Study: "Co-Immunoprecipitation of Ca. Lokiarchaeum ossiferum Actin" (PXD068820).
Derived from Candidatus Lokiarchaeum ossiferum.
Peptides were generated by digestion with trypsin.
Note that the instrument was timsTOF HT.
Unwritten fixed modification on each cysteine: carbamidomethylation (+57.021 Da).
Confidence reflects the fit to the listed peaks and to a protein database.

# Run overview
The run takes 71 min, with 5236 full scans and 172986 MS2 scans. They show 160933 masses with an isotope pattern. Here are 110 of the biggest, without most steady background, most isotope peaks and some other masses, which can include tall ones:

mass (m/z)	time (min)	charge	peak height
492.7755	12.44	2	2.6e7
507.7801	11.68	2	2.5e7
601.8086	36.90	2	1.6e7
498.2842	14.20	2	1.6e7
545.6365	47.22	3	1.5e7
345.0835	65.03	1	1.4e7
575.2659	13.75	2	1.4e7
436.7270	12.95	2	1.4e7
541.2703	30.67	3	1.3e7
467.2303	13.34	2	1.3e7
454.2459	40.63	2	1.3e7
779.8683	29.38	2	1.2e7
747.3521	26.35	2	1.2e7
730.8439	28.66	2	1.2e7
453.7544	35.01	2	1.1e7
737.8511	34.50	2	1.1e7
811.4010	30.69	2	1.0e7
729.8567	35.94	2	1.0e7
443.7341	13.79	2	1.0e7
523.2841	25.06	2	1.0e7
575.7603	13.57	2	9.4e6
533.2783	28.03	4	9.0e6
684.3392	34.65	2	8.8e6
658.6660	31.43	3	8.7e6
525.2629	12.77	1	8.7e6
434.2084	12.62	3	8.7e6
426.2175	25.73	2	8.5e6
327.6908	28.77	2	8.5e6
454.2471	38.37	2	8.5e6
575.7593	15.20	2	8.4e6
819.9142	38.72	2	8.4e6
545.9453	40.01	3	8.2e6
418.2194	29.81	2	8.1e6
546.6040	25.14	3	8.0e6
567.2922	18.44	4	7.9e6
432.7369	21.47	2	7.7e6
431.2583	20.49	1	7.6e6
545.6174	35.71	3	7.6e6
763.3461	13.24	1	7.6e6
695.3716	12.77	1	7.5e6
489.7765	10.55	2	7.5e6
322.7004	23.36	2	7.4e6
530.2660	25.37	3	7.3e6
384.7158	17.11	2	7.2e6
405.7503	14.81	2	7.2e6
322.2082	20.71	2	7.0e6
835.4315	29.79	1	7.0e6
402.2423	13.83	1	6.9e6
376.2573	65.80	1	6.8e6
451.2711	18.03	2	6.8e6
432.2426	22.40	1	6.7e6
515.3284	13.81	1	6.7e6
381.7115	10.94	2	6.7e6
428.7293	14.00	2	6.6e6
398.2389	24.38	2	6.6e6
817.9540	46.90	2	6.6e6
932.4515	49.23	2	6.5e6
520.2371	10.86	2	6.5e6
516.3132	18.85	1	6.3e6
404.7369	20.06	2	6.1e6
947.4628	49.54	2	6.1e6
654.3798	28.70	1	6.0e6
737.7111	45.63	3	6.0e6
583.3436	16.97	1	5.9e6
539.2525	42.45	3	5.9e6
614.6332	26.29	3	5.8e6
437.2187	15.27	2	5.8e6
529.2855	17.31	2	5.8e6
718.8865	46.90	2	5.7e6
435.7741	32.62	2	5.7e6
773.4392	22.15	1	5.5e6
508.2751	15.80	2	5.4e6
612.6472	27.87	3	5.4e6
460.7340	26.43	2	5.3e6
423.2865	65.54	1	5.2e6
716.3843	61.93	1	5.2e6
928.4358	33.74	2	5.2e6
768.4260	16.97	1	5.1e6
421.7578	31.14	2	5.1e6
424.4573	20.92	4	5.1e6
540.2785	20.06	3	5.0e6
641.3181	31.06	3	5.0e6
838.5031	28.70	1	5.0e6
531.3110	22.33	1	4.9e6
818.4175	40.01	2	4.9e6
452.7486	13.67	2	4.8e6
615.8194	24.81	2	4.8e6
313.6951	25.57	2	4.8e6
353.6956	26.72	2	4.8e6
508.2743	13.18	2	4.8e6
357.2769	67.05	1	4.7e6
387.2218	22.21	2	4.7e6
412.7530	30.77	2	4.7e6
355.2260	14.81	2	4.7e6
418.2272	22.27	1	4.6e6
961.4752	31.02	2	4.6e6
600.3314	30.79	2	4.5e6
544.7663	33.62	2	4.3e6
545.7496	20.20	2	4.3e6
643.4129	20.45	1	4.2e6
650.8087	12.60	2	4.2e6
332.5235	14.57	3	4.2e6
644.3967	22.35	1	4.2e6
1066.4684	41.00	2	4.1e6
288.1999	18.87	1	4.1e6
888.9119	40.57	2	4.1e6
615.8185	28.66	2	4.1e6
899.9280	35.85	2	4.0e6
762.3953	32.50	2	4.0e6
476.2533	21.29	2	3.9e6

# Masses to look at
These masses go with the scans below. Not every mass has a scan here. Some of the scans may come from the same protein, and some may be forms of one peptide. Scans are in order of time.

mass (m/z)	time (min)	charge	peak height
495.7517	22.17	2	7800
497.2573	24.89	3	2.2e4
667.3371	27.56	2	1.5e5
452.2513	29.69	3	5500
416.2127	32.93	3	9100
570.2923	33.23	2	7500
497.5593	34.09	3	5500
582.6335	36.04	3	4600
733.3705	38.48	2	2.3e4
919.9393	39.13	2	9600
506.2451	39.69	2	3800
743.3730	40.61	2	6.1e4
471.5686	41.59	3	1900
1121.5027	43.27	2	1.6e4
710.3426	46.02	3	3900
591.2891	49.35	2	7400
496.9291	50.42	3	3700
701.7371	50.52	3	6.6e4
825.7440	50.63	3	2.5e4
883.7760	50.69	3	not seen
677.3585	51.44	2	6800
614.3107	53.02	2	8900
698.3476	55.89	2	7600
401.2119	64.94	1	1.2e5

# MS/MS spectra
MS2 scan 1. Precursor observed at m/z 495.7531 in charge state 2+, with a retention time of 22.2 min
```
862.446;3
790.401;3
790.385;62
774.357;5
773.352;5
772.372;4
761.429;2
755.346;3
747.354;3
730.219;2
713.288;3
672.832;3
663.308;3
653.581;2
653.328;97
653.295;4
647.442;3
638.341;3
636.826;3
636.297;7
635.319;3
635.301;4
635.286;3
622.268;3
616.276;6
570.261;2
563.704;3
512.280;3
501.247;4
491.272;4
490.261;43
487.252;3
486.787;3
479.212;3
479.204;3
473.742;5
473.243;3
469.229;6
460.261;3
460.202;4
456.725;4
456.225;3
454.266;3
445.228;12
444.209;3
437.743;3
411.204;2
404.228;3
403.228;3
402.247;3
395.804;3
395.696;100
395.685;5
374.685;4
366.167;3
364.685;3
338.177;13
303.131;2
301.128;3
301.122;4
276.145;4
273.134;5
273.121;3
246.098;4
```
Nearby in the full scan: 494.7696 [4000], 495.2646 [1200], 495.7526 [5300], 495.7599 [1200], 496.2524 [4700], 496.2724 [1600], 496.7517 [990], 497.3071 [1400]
Interpretation: TVHYSLDR, 0.99
From: Glutamyl-tRNA(Gln) amidotransferase subunit E (gatE, A0ABY6HRA0)
Peak labels:
m/z 403.228: y3
m/z 490.261: y4
m/z 653.328: y5
m/z 790.385: y6
m/z 395.696: y6 2+
m/z 445.228: y7 2+
m/z 338.177: b3
m/z 501.247: b4
m/z 273.121: y2-NH3
m/z 473.243: y4-NH3
m/z 635.319: y5-H2O
m/z 636.297: y5-NH3
m/z 772.372: y6-H2O
m/z 773.352: y6-NH3
m/z 570.261: b5-H2O
m/z 273.134: int(HY-CO)
m/z 301.128: int(HY)
m/z 479.212: int(YSLD)

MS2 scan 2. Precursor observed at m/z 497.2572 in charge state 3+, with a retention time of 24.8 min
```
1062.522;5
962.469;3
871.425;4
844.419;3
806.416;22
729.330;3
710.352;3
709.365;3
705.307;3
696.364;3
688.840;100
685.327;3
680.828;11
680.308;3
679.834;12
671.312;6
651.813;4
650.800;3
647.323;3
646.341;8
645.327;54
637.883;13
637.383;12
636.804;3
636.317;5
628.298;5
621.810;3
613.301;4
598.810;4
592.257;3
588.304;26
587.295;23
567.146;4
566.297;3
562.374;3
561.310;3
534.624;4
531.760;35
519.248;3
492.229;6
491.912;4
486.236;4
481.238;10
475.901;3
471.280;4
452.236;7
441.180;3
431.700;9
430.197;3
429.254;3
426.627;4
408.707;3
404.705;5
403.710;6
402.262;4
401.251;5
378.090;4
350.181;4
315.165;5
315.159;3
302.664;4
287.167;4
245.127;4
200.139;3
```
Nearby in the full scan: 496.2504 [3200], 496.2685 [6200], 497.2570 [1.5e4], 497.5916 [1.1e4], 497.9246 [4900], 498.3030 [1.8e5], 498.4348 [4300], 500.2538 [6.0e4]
Interpretation: ISNITVEEDSARR, 0.99
From: Glutamyl-tRNA(Gln) amidotransferase subunit E (gatE, A0ABY6HRA0)
Peak labels:
m/z 402.262: y3
m/z 302.664: y5 2+
m/z 431.700: y7 2+
m/z 481.238: y8 2+
m/z 1062.522: y9
m/z 531.760: y9 2+
m/z 588.304: y10 2+
m/z 645.327: y11 2+
m/z 688.840: y12 2+
m/z 315.165: b3
m/z 471.280: y4-H2O
m/z 587.295: y5-NH3
m/z 636.317: y11-H2O 2+
m/z 636.804: y11-NH3 2+
m/z 679.834: y12-H2O 2+
m/z 287.167: a3

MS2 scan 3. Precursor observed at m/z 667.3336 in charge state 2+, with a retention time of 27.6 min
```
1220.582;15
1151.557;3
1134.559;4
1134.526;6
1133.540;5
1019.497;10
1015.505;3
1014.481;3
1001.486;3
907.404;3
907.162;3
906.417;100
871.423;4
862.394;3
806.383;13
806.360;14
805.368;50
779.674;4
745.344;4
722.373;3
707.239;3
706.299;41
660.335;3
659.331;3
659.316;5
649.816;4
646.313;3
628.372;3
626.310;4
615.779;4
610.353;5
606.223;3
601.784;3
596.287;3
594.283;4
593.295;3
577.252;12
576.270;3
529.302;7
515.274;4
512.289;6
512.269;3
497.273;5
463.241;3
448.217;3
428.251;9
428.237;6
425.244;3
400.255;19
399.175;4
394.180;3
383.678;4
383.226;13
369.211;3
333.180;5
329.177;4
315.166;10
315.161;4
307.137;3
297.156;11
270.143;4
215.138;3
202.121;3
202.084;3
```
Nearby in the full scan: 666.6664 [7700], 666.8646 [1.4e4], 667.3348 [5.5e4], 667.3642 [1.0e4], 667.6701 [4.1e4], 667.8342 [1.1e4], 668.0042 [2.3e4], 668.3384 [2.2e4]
Interpretation: ISNITVEEDSAR, 0.99
From: Glutamyl-tRNA(Gln) amidotransferase subunit E (gatE, A0ABY6HRA0)
Peak labels:
m/z 448.217: y4
m/z 577.252: y5
m/z 706.299: y6
m/z 805.368: y7
m/z 906.417: y8
m/z 1019.497: y9
m/z 1133.540: y10
m/z 1220.582: y11
m/z 315.166: b3
m/z 428.251: b4
m/z 529.302: b5
m/z 628.372: b6
m/z 1001.486: b9
m/z 394.180: y7-H2O 2+
m/z 601.784: y11-H2O 2+
m/z 297.156: b3-H2O
m/z 512.269: b5-NH3
m/z 610.353: b6-H2O
m/z 400.255: a4
m/z 202.084: int(SN)
m/z 215.138: int(IT)

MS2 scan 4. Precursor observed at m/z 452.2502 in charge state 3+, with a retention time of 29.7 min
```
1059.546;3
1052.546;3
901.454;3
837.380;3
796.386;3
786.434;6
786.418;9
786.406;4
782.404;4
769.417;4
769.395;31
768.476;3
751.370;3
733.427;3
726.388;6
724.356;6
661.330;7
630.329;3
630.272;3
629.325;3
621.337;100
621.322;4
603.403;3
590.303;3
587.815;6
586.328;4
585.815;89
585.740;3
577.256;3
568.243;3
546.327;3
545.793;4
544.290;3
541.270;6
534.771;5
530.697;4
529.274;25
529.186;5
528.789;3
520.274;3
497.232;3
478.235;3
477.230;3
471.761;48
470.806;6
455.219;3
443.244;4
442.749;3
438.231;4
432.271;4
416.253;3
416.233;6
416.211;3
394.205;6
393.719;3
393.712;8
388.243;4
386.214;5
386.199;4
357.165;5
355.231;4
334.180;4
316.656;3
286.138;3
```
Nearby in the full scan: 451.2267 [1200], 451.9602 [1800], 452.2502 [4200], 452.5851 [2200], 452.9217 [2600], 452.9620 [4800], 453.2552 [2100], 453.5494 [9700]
Interpretation: IALDGVPQETRR, 0.99
From: Glutamyl-tRNA(Gln) amidotransferase subunit E (gatE, A0ABY6HRA0)
Peak labels:
m/z 432.271: y3
m/z 786.418: y6
m/z 393.712: y6 2+
m/z 443.244: y7 2+
m/z 471.761: y8 2+
m/z 529.274: y9 2+
m/z 585.815: y10 2+
m/z 621.337: y11 2+
m/z 544.290: y4-NH3
m/z 769.395: y6-NH3
m/z 520.274: y9-H2O 2+
m/z 286.138: int(LDG)

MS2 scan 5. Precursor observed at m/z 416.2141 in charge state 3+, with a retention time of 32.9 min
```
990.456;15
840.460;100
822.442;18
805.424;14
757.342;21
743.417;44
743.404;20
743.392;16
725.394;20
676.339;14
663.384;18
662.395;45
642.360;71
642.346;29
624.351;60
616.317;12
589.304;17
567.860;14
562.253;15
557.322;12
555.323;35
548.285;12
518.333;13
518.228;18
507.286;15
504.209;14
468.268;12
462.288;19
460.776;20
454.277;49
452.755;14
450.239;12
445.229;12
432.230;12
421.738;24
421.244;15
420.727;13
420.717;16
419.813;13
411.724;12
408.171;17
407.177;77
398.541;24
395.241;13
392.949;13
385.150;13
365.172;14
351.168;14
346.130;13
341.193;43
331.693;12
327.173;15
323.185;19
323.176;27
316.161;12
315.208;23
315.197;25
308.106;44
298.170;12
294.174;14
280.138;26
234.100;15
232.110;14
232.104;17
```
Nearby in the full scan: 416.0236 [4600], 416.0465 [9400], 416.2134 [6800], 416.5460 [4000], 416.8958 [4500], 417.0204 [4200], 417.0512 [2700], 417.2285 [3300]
Interpretation: FCVPTSTLGHK, 0.99
From: NADH:ubiquinone oxidoreductase-like 20kDa subunit domain-containing protein (NEF87_001642, A0ABY6HR48)
Peak labels:
m/z 341.193: y3
m/z 454.277: y4
m/z 555.323: y5
m/z 642.360: y6
m/z 743.404: y7
m/z 840.460: y8
m/z 420.727: y8 2+
m/z 308.106: b2
m/z 407.177: b3
m/z 323.185: y3-H2O
m/z 624.351: y6-H2O
m/z 725.394: y7-H2O
m/z 822.442: y8-H2O
m/z 411.724: y8-H2O 2+

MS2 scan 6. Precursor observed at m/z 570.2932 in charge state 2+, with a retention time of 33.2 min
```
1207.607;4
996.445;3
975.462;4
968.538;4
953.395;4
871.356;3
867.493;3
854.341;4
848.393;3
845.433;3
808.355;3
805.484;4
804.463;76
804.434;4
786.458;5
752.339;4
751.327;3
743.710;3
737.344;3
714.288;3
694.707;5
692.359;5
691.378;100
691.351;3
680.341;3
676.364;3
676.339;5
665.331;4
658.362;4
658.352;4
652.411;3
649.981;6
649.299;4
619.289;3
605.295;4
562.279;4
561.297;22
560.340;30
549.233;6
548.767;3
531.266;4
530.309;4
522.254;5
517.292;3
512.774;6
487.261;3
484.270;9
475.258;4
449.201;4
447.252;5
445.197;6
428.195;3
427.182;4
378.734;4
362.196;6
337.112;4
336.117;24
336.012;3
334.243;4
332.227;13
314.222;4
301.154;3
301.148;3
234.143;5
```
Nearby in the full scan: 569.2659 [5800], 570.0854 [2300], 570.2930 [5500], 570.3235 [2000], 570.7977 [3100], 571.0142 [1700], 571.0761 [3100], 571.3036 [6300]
Interpretation: DGYLMLDGKK, 0.99
From: Glutamyl-tRNA(Gln) amidotransferase subunit E (gatE, A0ABY6HRA0)
Peak labels:
m/z 332.227: y3
m/z 447.252: y4
m/z 560.340: y5
m/z 691.378: y6
m/z 804.463: y7
m/z 484.270: y8 2+
m/z 512.774: y9 2+
m/z 336.117: b3
m/z 449.201: b4
m/z 808.355: b7
m/z 786.458: y7-H2O
m/z 475.258: y8-H2O 2+
m/z 975.462: b9-H2O
m/z 301.148: int(DGK)

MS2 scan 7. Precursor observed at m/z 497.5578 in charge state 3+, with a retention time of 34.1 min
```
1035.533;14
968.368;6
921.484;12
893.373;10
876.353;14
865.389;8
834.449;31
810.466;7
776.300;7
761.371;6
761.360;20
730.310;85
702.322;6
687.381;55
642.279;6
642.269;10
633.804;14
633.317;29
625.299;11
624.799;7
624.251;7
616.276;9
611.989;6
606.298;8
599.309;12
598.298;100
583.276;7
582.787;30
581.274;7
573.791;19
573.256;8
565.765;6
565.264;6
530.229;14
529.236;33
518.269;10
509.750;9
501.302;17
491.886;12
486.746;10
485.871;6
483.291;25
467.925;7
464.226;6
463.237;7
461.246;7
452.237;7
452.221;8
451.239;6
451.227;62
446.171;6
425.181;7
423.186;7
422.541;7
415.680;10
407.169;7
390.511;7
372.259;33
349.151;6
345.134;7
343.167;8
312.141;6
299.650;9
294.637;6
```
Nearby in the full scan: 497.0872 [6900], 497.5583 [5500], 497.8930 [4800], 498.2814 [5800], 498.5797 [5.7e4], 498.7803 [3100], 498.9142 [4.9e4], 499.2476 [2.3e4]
Interpretation: REGADSNYFFER, 0.99
From: Glutamyl-tRNA(Gln) amidotransferase subunit E (gatE, A0ABY6HRA0)
Peak labels:
m/z 451.227: y3
m/z 598.298: y4
m/z 299.650: y4 2+
m/z 761.360: y5
m/z 343.167: b3
m/z 529.236: b5
m/z 730.310: b7
m/z 893.373: b8
m/z 581.274: y4-NH3
m/z 530.229: y8-H2O 2+
m/z 876.353: b8-NH3
m/z 491.886: prec-NH3 3+
m/z 425.181: int(NYF)

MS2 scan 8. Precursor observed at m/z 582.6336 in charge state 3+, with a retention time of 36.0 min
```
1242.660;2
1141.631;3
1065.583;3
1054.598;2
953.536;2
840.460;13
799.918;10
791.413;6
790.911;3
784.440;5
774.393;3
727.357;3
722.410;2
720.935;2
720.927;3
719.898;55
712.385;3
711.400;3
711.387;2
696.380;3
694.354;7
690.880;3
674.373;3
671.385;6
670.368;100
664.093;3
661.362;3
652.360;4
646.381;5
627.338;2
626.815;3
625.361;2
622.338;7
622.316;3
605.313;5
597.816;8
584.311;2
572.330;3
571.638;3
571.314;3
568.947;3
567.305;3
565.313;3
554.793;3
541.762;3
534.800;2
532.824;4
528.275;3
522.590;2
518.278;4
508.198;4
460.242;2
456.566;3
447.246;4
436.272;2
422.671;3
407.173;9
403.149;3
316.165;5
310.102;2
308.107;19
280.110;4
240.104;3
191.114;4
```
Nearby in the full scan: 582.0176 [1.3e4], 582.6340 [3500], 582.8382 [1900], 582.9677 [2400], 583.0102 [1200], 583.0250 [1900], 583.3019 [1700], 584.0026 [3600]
Relative to scan 5, the neutral mass is about 499.26 Da heavier. Recurring here: that scan's b2 and b3. Moved by the same mass: that scan's y3 to 840.460 (y7 here), y4 to 953.536 (y8 here), y5 to 1054.598 (y9 here), y6 to 1141.631 (y10 here), y7 to 1242.660 (y11 here).
Interpretation: FCVPTSTLGHKLEEK, 0.99
From: NADH:ubiquinone oxidoreductase-like 20kDa subunit domain-containing protein (NEF87_001642, A0ABY6HR48)
Peak labels:
m/z 518.278: y4
m/z 646.381: y5
m/z 840.460: y7
m/z 953.536: y8
m/z 1054.598: y9
m/z 1141.631: y10
m/z 571.314: y10 2+
m/z 1242.660: y11
m/z 670.368: y12 2+
m/z 447.246: y12 3+
m/z 719.898: y13 2+
m/z 799.918: y14 2+
m/z 308.107: b2
m/z 407.173: b3
m/z 661.362: y12-H2O 2+
m/z 711.387: y13-NH3 2+
m/z 790.911: y14-H2O 2+
m/z 791.413: y14-NH3 2+
m/z 541.762: b10-H2O 2+
m/z 727.357: b13-NH3 2+
m/z 280.110: a2

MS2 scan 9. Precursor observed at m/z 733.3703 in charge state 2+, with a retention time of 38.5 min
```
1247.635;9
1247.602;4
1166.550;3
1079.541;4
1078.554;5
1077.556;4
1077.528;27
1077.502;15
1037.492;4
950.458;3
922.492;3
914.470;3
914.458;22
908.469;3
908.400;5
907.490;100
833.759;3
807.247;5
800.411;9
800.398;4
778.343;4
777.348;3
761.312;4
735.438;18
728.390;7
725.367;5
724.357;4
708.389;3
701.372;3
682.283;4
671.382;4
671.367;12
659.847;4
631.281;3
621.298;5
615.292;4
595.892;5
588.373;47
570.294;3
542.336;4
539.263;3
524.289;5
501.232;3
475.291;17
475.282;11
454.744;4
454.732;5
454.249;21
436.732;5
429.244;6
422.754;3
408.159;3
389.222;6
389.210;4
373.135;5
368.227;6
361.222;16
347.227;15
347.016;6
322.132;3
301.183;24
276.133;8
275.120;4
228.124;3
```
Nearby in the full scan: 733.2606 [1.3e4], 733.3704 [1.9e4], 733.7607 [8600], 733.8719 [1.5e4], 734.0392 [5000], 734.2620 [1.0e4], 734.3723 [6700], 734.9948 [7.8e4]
Interpretation: FAGIYNEEIQPGK, 0.99
From: Glutamyl-tRNA(Gln) amidotransferase subunit E (gatE, A0ABY6HRA0)
Peak labels:
m/z 301.183: y3
m/z 429.244: y4
m/z 542.336: y5
m/z 671.367: y6
m/z 800.411: y7
m/z 914.458: y8
m/z 1077.528: y9
m/z 539.263: y9 2+
m/z 1247.635: y11
m/z 659.847: y12 2+
m/z 276.133: b3
m/z 389.222: b4
m/z 1037.492: b9
m/z 777.348: b7-H2O
m/z 778.343: b7-NH3
m/z 361.222: a4
m/z 724.357: prec-H2O 2+
m/z 373.135: int(NEE)

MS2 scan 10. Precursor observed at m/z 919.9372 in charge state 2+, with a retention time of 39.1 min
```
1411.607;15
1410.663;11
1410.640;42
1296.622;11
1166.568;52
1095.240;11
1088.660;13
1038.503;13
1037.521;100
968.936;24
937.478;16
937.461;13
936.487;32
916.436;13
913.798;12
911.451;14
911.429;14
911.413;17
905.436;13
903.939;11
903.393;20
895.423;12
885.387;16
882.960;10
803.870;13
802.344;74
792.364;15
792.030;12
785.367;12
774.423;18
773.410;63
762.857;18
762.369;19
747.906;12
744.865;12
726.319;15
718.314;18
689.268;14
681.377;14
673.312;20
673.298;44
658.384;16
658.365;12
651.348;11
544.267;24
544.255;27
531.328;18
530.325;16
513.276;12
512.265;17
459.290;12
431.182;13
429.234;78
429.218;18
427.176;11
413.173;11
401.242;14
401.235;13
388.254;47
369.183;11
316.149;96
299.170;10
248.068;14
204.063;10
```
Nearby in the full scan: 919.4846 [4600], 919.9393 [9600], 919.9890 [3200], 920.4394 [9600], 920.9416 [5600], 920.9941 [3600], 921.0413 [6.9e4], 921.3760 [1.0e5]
Interpretation: SDLIDEETYDQAAIQK, 0.99
From: GTP-binding protein (NEF87_005026, A0ABY6HZJ3)
Peak labels:
m/z 388.254: y3
m/z 459.290: y4
m/z 530.325: y5
m/z 658.384: y6
m/z 773.410: y7
m/z 936.487: y8
m/z 1037.521: y9
m/z 1166.568: y10
m/z 1410.640: y12
m/z 762.369: y13 2+
m/z 316.149: b3
m/z 429.234: b4
m/z 544.267: b5
m/z 673.298: b6
m/z 802.344: b7
m/z 903.393: b8
m/z 885.387: b8-H2O
m/z 401.235: a4
m/z 911.429: prec-NH3 2+

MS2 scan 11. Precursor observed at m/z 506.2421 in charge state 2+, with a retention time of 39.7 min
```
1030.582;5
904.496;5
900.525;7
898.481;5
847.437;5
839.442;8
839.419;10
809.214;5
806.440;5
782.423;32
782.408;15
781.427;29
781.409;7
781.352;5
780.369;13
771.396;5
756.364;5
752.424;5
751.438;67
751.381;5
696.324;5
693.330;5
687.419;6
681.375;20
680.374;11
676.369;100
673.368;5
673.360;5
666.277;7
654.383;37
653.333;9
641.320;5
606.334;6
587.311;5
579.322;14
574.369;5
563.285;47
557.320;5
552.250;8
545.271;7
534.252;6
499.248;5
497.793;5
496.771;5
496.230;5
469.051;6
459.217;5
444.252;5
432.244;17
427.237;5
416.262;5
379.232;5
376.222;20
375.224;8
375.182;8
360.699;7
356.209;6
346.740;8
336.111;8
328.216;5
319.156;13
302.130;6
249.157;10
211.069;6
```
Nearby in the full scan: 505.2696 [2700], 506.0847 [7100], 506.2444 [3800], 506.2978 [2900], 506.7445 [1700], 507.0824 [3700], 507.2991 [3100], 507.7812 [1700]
Relative to scan 6, this peptide measures about 128.10 Da lighter. Moved by the same mass: scan 6's y4 to 319.156 (y3 here), y5 to 432.244 (y4 here), y6 to 563.285 (y5 here), y7 to 676.369 (y6 here).
Interpretation: DGYLMLDGK, 0.99
From: Glutamyl-tRNA(Gln) amidotransferase subunit E (gatE, A0ABY6HRA0)
Peak labels:
m/z 319.156: y3
m/z 432.244: y4
m/z 563.285: y5
m/z 676.369: y6
m/z 839.442: y7
m/z 693.330: b6
m/z 302.130: y3-NH3
m/z 545.271: y5-H2O

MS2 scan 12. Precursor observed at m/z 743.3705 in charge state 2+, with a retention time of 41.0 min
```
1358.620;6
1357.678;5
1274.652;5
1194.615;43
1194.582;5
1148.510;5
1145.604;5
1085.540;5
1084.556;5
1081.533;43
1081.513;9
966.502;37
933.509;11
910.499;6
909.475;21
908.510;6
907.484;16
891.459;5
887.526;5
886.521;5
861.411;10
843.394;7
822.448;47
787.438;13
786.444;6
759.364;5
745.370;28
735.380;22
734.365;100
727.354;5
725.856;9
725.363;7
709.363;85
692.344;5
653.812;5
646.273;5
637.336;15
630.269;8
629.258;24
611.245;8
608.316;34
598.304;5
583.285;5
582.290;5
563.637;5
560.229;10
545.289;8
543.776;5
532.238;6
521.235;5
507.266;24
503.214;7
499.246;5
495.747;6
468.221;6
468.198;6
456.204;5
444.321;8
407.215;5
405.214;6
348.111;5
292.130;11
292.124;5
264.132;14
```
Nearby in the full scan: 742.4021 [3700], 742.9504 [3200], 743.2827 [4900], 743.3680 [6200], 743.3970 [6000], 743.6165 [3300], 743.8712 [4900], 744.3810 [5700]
Interpretation: QYLDGSITTGFQR, 0.99
From: Glutamyl-tRNA(Gln) amidotransferase subunit E (gatE, A0ABY6HRA0)
Peak labels:
m/z 507.266: y4
m/z 608.316: y5
m/z 709.363: y6
m/z 822.448: y7
m/z 909.475: y8
m/z 966.502: y9
m/z 1081.533: y10
m/z 1194.615: y11
m/z 1357.678: y12
m/z 292.130: b2
m/z 405.214: b3
m/z 692.344: y6-NH3
m/z 503.214: b4-NH3
m/z 759.364: b7-H2O
m/z 264.132: a2
m/z 734.365: prec-H2O 2+

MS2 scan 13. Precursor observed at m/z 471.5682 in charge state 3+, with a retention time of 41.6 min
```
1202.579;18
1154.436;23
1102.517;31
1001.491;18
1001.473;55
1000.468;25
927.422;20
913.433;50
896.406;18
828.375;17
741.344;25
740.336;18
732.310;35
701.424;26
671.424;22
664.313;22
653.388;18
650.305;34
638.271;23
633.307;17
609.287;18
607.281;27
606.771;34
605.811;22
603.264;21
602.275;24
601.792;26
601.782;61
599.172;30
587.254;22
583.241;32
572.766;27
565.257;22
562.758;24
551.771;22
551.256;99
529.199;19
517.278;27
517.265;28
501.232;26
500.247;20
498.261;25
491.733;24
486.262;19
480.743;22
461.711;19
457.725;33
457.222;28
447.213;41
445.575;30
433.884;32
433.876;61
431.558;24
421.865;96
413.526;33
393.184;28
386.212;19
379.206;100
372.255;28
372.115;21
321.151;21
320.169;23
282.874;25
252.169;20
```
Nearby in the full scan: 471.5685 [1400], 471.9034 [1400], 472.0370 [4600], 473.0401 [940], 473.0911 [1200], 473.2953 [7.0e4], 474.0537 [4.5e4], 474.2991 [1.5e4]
Interpretation: IPTTSSYFHFGR, 0.99
From: FHA domain-containing protein (NEF87_001400, A0ABY6HNN0)
Peak labels:
m/z 379.206: y3
m/z 913.433: y7
m/z 457.222: y7 2+
m/z 1000.468: y8
m/z 551.256: y9 2+
m/z 1202.579: y10
m/z 601.782: y10 2+
m/z 650.305: y11 2+
m/z 433.876: y11 3+
m/z 896.406: y7-NH3
m/z 491.733: y8-H2O 2+

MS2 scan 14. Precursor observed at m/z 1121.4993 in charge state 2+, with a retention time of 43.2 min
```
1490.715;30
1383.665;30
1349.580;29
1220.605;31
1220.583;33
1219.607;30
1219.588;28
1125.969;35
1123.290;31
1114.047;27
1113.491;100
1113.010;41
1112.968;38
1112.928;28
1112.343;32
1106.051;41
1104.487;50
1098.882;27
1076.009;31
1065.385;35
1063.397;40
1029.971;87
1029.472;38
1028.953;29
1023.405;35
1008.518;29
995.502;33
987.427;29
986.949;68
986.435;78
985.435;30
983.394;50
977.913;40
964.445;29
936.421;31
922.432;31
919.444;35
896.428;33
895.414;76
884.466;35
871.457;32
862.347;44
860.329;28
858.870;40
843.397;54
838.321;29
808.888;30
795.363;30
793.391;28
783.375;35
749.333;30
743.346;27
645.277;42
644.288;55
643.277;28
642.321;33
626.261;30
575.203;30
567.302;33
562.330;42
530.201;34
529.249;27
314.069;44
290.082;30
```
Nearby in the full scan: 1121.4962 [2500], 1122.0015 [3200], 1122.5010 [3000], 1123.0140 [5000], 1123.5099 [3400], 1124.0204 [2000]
Interpretation: ANSPCLGCYGPAVNVDDYAAK, 0.90
From: NADH:ubiquinone oxidoreductase-like 20kDa subunit domain-containing protein (NEF87_001642, A0ABY6HR48)
Peak labels:
m/z 895.414: y8
m/z 1219.588: y12
m/z 985.435: y18 2+
m/z 1028.953: y19 2+
m/z 530.201: b5
m/z 643.277: b6
m/z 860.329: b8
m/z 1023.405: b9
m/z 626.261: b6-NH3
m/z 1063.397: b10-NH3
m/z 1112.968: prec-NH3 2+
m/z 1220.583: y12 iso1

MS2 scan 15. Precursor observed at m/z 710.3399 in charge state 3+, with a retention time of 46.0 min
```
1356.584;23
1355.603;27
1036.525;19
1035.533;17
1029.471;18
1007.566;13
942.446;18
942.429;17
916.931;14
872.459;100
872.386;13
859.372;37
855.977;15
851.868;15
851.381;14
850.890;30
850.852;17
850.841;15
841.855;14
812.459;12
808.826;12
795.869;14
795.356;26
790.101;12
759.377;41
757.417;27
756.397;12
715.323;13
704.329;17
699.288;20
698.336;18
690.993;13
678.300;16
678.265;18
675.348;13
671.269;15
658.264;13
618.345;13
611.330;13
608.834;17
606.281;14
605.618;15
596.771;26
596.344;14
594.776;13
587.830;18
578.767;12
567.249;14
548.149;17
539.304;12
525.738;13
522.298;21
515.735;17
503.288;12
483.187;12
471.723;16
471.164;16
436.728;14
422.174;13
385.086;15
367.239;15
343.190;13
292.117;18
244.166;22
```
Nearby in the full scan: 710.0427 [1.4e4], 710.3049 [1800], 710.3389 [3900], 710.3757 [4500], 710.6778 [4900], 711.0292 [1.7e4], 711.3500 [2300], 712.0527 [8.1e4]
Interpretation: QGIIQYAYYSDSMHDIPK, 0.90
From: Alkyl hydroperoxide reductase subunit C/ Thiol specific antioxidant domain-containing protein (NEF87_000911, A0ABY6HQ03)
Peak labels:
m/z 244.166: y2
m/z 942.429: y8
m/z 471.723: y8 2+
m/z 1029.471: y9
m/z 596.771: y10 2+
m/z 1355.603: y11
m/z 678.300: y11 2+
m/z 795.356: y13 2+
m/z 859.372: y14 2+
m/z 850.852: y14-NH3 2+
m/z 522.298: b5-H2O
m/z 756.397: b7-H2O
m/z 704.329: prec-H2O 3+
m/z 471.164: int(DSMH)

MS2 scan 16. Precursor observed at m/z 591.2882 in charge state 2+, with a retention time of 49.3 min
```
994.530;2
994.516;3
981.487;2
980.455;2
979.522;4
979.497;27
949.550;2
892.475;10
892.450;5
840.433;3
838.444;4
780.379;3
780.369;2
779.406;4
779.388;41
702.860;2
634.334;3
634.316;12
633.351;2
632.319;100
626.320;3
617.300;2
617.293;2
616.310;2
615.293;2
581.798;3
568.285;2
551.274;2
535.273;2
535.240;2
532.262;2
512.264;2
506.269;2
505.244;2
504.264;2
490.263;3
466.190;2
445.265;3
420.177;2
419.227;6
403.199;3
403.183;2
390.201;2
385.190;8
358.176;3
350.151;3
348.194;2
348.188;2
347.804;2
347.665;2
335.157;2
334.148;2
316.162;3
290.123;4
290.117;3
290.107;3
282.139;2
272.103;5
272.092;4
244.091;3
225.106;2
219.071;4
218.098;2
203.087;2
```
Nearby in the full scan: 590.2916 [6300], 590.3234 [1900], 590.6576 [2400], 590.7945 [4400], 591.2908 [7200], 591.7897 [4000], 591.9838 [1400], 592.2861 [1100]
Interpretation: AMSLFPSICR, 0.99
From: NADH:ubiquinone oxidoreductase-like 20kDa subunit domain-containing protein (NEF87_001642, A0ABY6HR48)
Peak labels:
m/z 535.273: y4
m/z 632.319: y5
m/z 779.388: y6
m/z 390.201: y6 2+
m/z 892.475: y7
m/z 979.497: y8
m/z 490.263: y8 2+
m/z 203.087: b2
m/z 290.117: b3
m/z 403.199: b4
m/z 615.293: y5-NH3
m/z 272.103: b3-H2O
m/z 385.190: b4-H2O
m/z 532.262: b5-H2O
m/z 348.194: int(SLF)

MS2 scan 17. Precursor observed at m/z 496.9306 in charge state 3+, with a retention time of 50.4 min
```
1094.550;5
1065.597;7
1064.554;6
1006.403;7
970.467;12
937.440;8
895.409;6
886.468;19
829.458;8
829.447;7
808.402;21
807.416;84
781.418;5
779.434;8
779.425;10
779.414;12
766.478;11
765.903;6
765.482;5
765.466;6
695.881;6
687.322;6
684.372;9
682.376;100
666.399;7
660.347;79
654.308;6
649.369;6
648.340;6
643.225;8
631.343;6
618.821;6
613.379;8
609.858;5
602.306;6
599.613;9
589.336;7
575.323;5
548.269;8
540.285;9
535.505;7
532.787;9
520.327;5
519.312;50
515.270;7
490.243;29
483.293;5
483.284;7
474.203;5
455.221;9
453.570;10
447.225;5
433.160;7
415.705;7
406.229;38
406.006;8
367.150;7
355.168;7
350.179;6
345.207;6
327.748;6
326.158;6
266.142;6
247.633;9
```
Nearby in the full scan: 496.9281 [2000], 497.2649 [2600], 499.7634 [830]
Interpretation: ERGFLGFYLTSAK, 0.99
From: GTP-binding protein (NEF87_005026, A0ABY6HZJ3)
Peak labels:
m/z 406.229: y4
m/z 519.312: y5
m/z 682.376: y6
m/z 829.447: y7
m/z 886.468: y8
m/z 490.243: b4
m/z 660.347: b6
m/z 807.416: b7
m/z 779.425: a7

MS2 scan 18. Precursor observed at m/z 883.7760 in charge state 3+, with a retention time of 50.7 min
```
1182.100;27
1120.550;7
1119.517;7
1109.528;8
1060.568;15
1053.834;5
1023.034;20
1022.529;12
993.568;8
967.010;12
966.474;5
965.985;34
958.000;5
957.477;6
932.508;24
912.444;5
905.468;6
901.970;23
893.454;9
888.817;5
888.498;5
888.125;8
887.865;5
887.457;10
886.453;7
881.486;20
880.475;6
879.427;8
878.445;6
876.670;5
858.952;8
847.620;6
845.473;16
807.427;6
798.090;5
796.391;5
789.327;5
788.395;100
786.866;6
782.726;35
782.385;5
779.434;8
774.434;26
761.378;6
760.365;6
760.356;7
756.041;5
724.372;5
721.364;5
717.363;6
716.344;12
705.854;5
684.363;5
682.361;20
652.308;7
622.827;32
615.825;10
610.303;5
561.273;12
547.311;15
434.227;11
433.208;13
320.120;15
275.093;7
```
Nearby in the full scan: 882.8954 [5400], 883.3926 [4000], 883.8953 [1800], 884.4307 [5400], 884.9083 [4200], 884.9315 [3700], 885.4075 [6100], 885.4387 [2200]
Interpretation: not identified

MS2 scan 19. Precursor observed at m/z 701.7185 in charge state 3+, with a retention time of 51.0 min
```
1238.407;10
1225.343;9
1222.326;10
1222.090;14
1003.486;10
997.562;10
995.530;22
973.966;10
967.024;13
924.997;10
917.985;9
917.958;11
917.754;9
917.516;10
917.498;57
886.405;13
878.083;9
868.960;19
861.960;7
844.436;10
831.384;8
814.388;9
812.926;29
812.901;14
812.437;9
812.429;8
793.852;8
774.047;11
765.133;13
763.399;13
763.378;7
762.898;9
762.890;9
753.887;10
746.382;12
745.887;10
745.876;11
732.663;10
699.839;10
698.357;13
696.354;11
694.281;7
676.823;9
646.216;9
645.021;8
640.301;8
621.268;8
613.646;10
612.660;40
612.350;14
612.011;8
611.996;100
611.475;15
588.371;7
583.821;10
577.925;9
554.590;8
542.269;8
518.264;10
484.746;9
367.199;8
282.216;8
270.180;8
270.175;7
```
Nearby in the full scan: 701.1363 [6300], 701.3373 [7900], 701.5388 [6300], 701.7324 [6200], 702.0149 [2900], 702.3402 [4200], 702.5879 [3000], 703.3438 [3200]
Interpretation: LGVPLVEVITDHRDVDTPK, 0.90
From: Glutamyl-tRNA(Gln) amidotransferase subunit E (gatE, A0ABY6HRA0)
Peak labels:
m/z 698.357: y12 2+
m/z 762.890: y13 2+
m/z 812.429: y14 2+
m/z 868.960: y15 2+
m/z 917.498: y16 2+
m/z 611.996: y16 3+
m/z 967.024: y17 2+
m/z 645.021: y17 3+
m/z 995.530: y18 2+
m/z 270.180: b3
m/z 753.887: y13-H2O 2+

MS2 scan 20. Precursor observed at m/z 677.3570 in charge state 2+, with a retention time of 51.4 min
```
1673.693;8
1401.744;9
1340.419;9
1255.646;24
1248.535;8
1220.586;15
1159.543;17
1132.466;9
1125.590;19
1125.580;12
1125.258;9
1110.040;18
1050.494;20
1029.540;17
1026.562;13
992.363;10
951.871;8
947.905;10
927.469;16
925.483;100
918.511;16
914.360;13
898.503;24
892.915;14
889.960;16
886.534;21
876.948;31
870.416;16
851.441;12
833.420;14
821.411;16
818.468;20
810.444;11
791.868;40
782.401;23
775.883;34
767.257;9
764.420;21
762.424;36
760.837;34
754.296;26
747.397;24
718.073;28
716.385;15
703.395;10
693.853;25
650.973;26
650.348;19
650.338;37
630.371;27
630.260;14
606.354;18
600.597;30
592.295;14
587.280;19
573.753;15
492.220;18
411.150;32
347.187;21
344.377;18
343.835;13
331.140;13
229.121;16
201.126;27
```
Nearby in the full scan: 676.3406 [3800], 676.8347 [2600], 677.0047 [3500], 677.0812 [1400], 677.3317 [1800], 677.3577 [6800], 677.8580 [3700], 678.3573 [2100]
Interpretation: VESLYILTMER, 0.90
From: PPM-type phosphatase domain-containing protein (NEF87_002803, A0ABY6HT39)
Peak labels:
m/z 762.424: y6
m/z 925.483: y7
m/z 1125.590: y9
m/z 229.121: b2
m/z 592.295: b5
m/z 818.468: b7
m/z 201.126: a2

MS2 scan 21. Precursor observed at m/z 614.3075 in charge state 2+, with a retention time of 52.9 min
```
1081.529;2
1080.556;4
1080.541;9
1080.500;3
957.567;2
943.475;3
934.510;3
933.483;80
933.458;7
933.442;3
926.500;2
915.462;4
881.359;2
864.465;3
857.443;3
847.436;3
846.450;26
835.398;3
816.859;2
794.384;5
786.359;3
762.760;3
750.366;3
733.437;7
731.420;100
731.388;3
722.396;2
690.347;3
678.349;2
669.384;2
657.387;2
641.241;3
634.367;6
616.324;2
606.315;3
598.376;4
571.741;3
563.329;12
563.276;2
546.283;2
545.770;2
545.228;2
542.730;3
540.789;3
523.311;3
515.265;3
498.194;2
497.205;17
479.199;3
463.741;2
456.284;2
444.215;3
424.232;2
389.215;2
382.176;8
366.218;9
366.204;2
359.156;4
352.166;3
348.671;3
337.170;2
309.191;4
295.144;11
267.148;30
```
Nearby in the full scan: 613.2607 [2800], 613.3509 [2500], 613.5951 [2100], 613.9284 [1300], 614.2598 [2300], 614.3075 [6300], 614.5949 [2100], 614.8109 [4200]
Interpretation: FFSDPAGLFAR, 0.99
From: NADH:ubiquinone oxidoreductase-like 20kDa subunit domain-containing protein (NEF87_001642, A0ABY6HR48)
Peak labels:
m/z 563.329: y5
m/z 634.367: y6
m/z 731.420: y7
m/z 366.218: y7 2+
m/z 846.450: y8
m/z 933.483: y9
m/z 1080.541: y10
m/z 295.144: b2
m/z 382.176: b3
m/z 497.205: b4
m/z 835.398: b8
m/z 915.462: y9-H2O
m/z 267.148: a2
m/z 389.215: int(AGLF)

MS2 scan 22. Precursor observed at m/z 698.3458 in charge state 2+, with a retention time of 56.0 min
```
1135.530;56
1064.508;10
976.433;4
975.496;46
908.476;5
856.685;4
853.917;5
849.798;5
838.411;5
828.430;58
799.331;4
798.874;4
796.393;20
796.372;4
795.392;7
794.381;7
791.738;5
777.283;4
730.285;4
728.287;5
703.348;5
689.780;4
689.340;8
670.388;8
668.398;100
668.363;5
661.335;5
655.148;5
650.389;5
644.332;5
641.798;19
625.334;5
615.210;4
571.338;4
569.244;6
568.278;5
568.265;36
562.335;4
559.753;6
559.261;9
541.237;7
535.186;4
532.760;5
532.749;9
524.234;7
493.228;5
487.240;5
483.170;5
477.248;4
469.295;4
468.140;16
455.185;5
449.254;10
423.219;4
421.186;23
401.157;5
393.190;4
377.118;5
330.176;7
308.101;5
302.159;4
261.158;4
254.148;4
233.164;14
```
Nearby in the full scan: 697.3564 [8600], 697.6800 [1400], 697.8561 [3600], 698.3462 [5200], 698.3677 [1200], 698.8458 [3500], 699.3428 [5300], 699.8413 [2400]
Interpretation: LFCFCPPDLVK, 0.99
From: Glutamyl-tRNA(Gln) amidotransferase subunit E (gatE, A0ABY6HRA0)
Peak labels:
m/z 571.338: y5
m/z 668.398: y6
m/z 828.430: y7
m/z 975.496: y8
m/z 1135.530: y9
m/z 641.798: y10 2+
m/z 261.158: b2
m/z 421.186: b3
m/z 568.265: b4
m/z 728.287: b5
m/z 650.389: y6-H2O
m/z 559.261: y9-H2O 2+
m/z 559.753: y9-NH3 2+
m/z 233.164: a2
m/z 393.190: a3
m/z 689.340: prec-H2O 2+
m/z 423.219: int(PPDL)

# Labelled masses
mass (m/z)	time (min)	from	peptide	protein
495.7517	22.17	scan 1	TVHYSLDR	gatE
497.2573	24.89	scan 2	ISNITVEEDSARR	gatE
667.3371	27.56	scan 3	ISNITVEEDSAR	gatE
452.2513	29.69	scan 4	IALDGVPQETRR	gatE
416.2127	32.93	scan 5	FCVPTSTLGHK	NADH:ubiquinone oxidoreductase-like 20kDa subunit domain-containing protein (A0ABY6HR48)
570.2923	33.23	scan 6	DGYLMLDGKK	gatE
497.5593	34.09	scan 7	REGADSNYFFER	gatE
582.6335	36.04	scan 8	FCVPTSTLGHKLEEK	NADH:ubiquinone oxidoreductase-like 20kDa subunit domain-containing protein (A0ABY6HR48)
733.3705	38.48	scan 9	FAGIYNEEIQPGK	gatE
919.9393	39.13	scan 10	SDLIDEETYDQAAIQK	GTP-binding protein (A0ABY6HZJ3)
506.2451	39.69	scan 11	DGYLMLDGK	gatE
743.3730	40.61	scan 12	QYLDGSITTGFQR	gatE
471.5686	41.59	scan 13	IPTTSSYFHFGR	FHA domain-containing protein (A0ABY6HNN0)
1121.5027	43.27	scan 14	ANSPCLGCYGPAVNVDDYAAK	NADH:ubiquinone oxidoreductase-like 20kDa subunit domain-containing protein (A0ABY6HR48)
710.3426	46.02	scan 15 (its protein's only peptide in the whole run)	QGIIQYAYYSDSMHDIPK	Alkyl hydroperoxide reductase subunit C/ Thiol specific antioxidant domain-containing protein (A0ABY6HQ03) (rests on one peptide)
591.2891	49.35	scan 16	AMSLFPSICR	NADH:ubiquinone oxidoreductase-like 20kDa subunit domain-containing protein (A0ABY6HR48)
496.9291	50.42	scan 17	ERGFLGFYLTSAK	GTP-binding protein (A0ABY6HZJ3)
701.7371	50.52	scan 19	LGVPLVEVITDHRDVDTPK	gatE
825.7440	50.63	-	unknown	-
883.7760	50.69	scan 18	unknown	-
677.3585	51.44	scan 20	VESLYILTMER	PPM-type phosphatase domain-containing protein (A0ABY6HT39)
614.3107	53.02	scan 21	FFSDPAGLFAR	NADH:ubiquinone oxidoreductase-like 20kDa subunit domain-containing protein (A0ABY6HR48)
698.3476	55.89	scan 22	LFCFCPPDLVK	gatE
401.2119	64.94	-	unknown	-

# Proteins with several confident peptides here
- Scans 1, 2, 3, 4, 6, 7, 9, 11, 12, 19 and 22: 11 peptides of Glutamyl-tRNA(Gln) amidotransferase subunit E (gatE, A0ABY6HRA0). These scans cover residues 32-42, 131-143, 150-159, 162-174, 183-209, 319-331, 367-378 and 422-433 of its 664 residues.
- Scans 5, 8, 14, 16 and 21: 5 peptides of NADH:ubiquinone oxidoreductase-like 20kDa subunit domain-containing protein (NEF87_001642, A0ABY6HR48). These scans cover residues 386-416 and 425-450 of its 450 residues.
- Scans 10 and 17: 2 peptides of GTP-binding protein (NEF87_005026, A0ABY6HZJ3). These scans cover residues 128-143 and 147-159 of its 183 residues.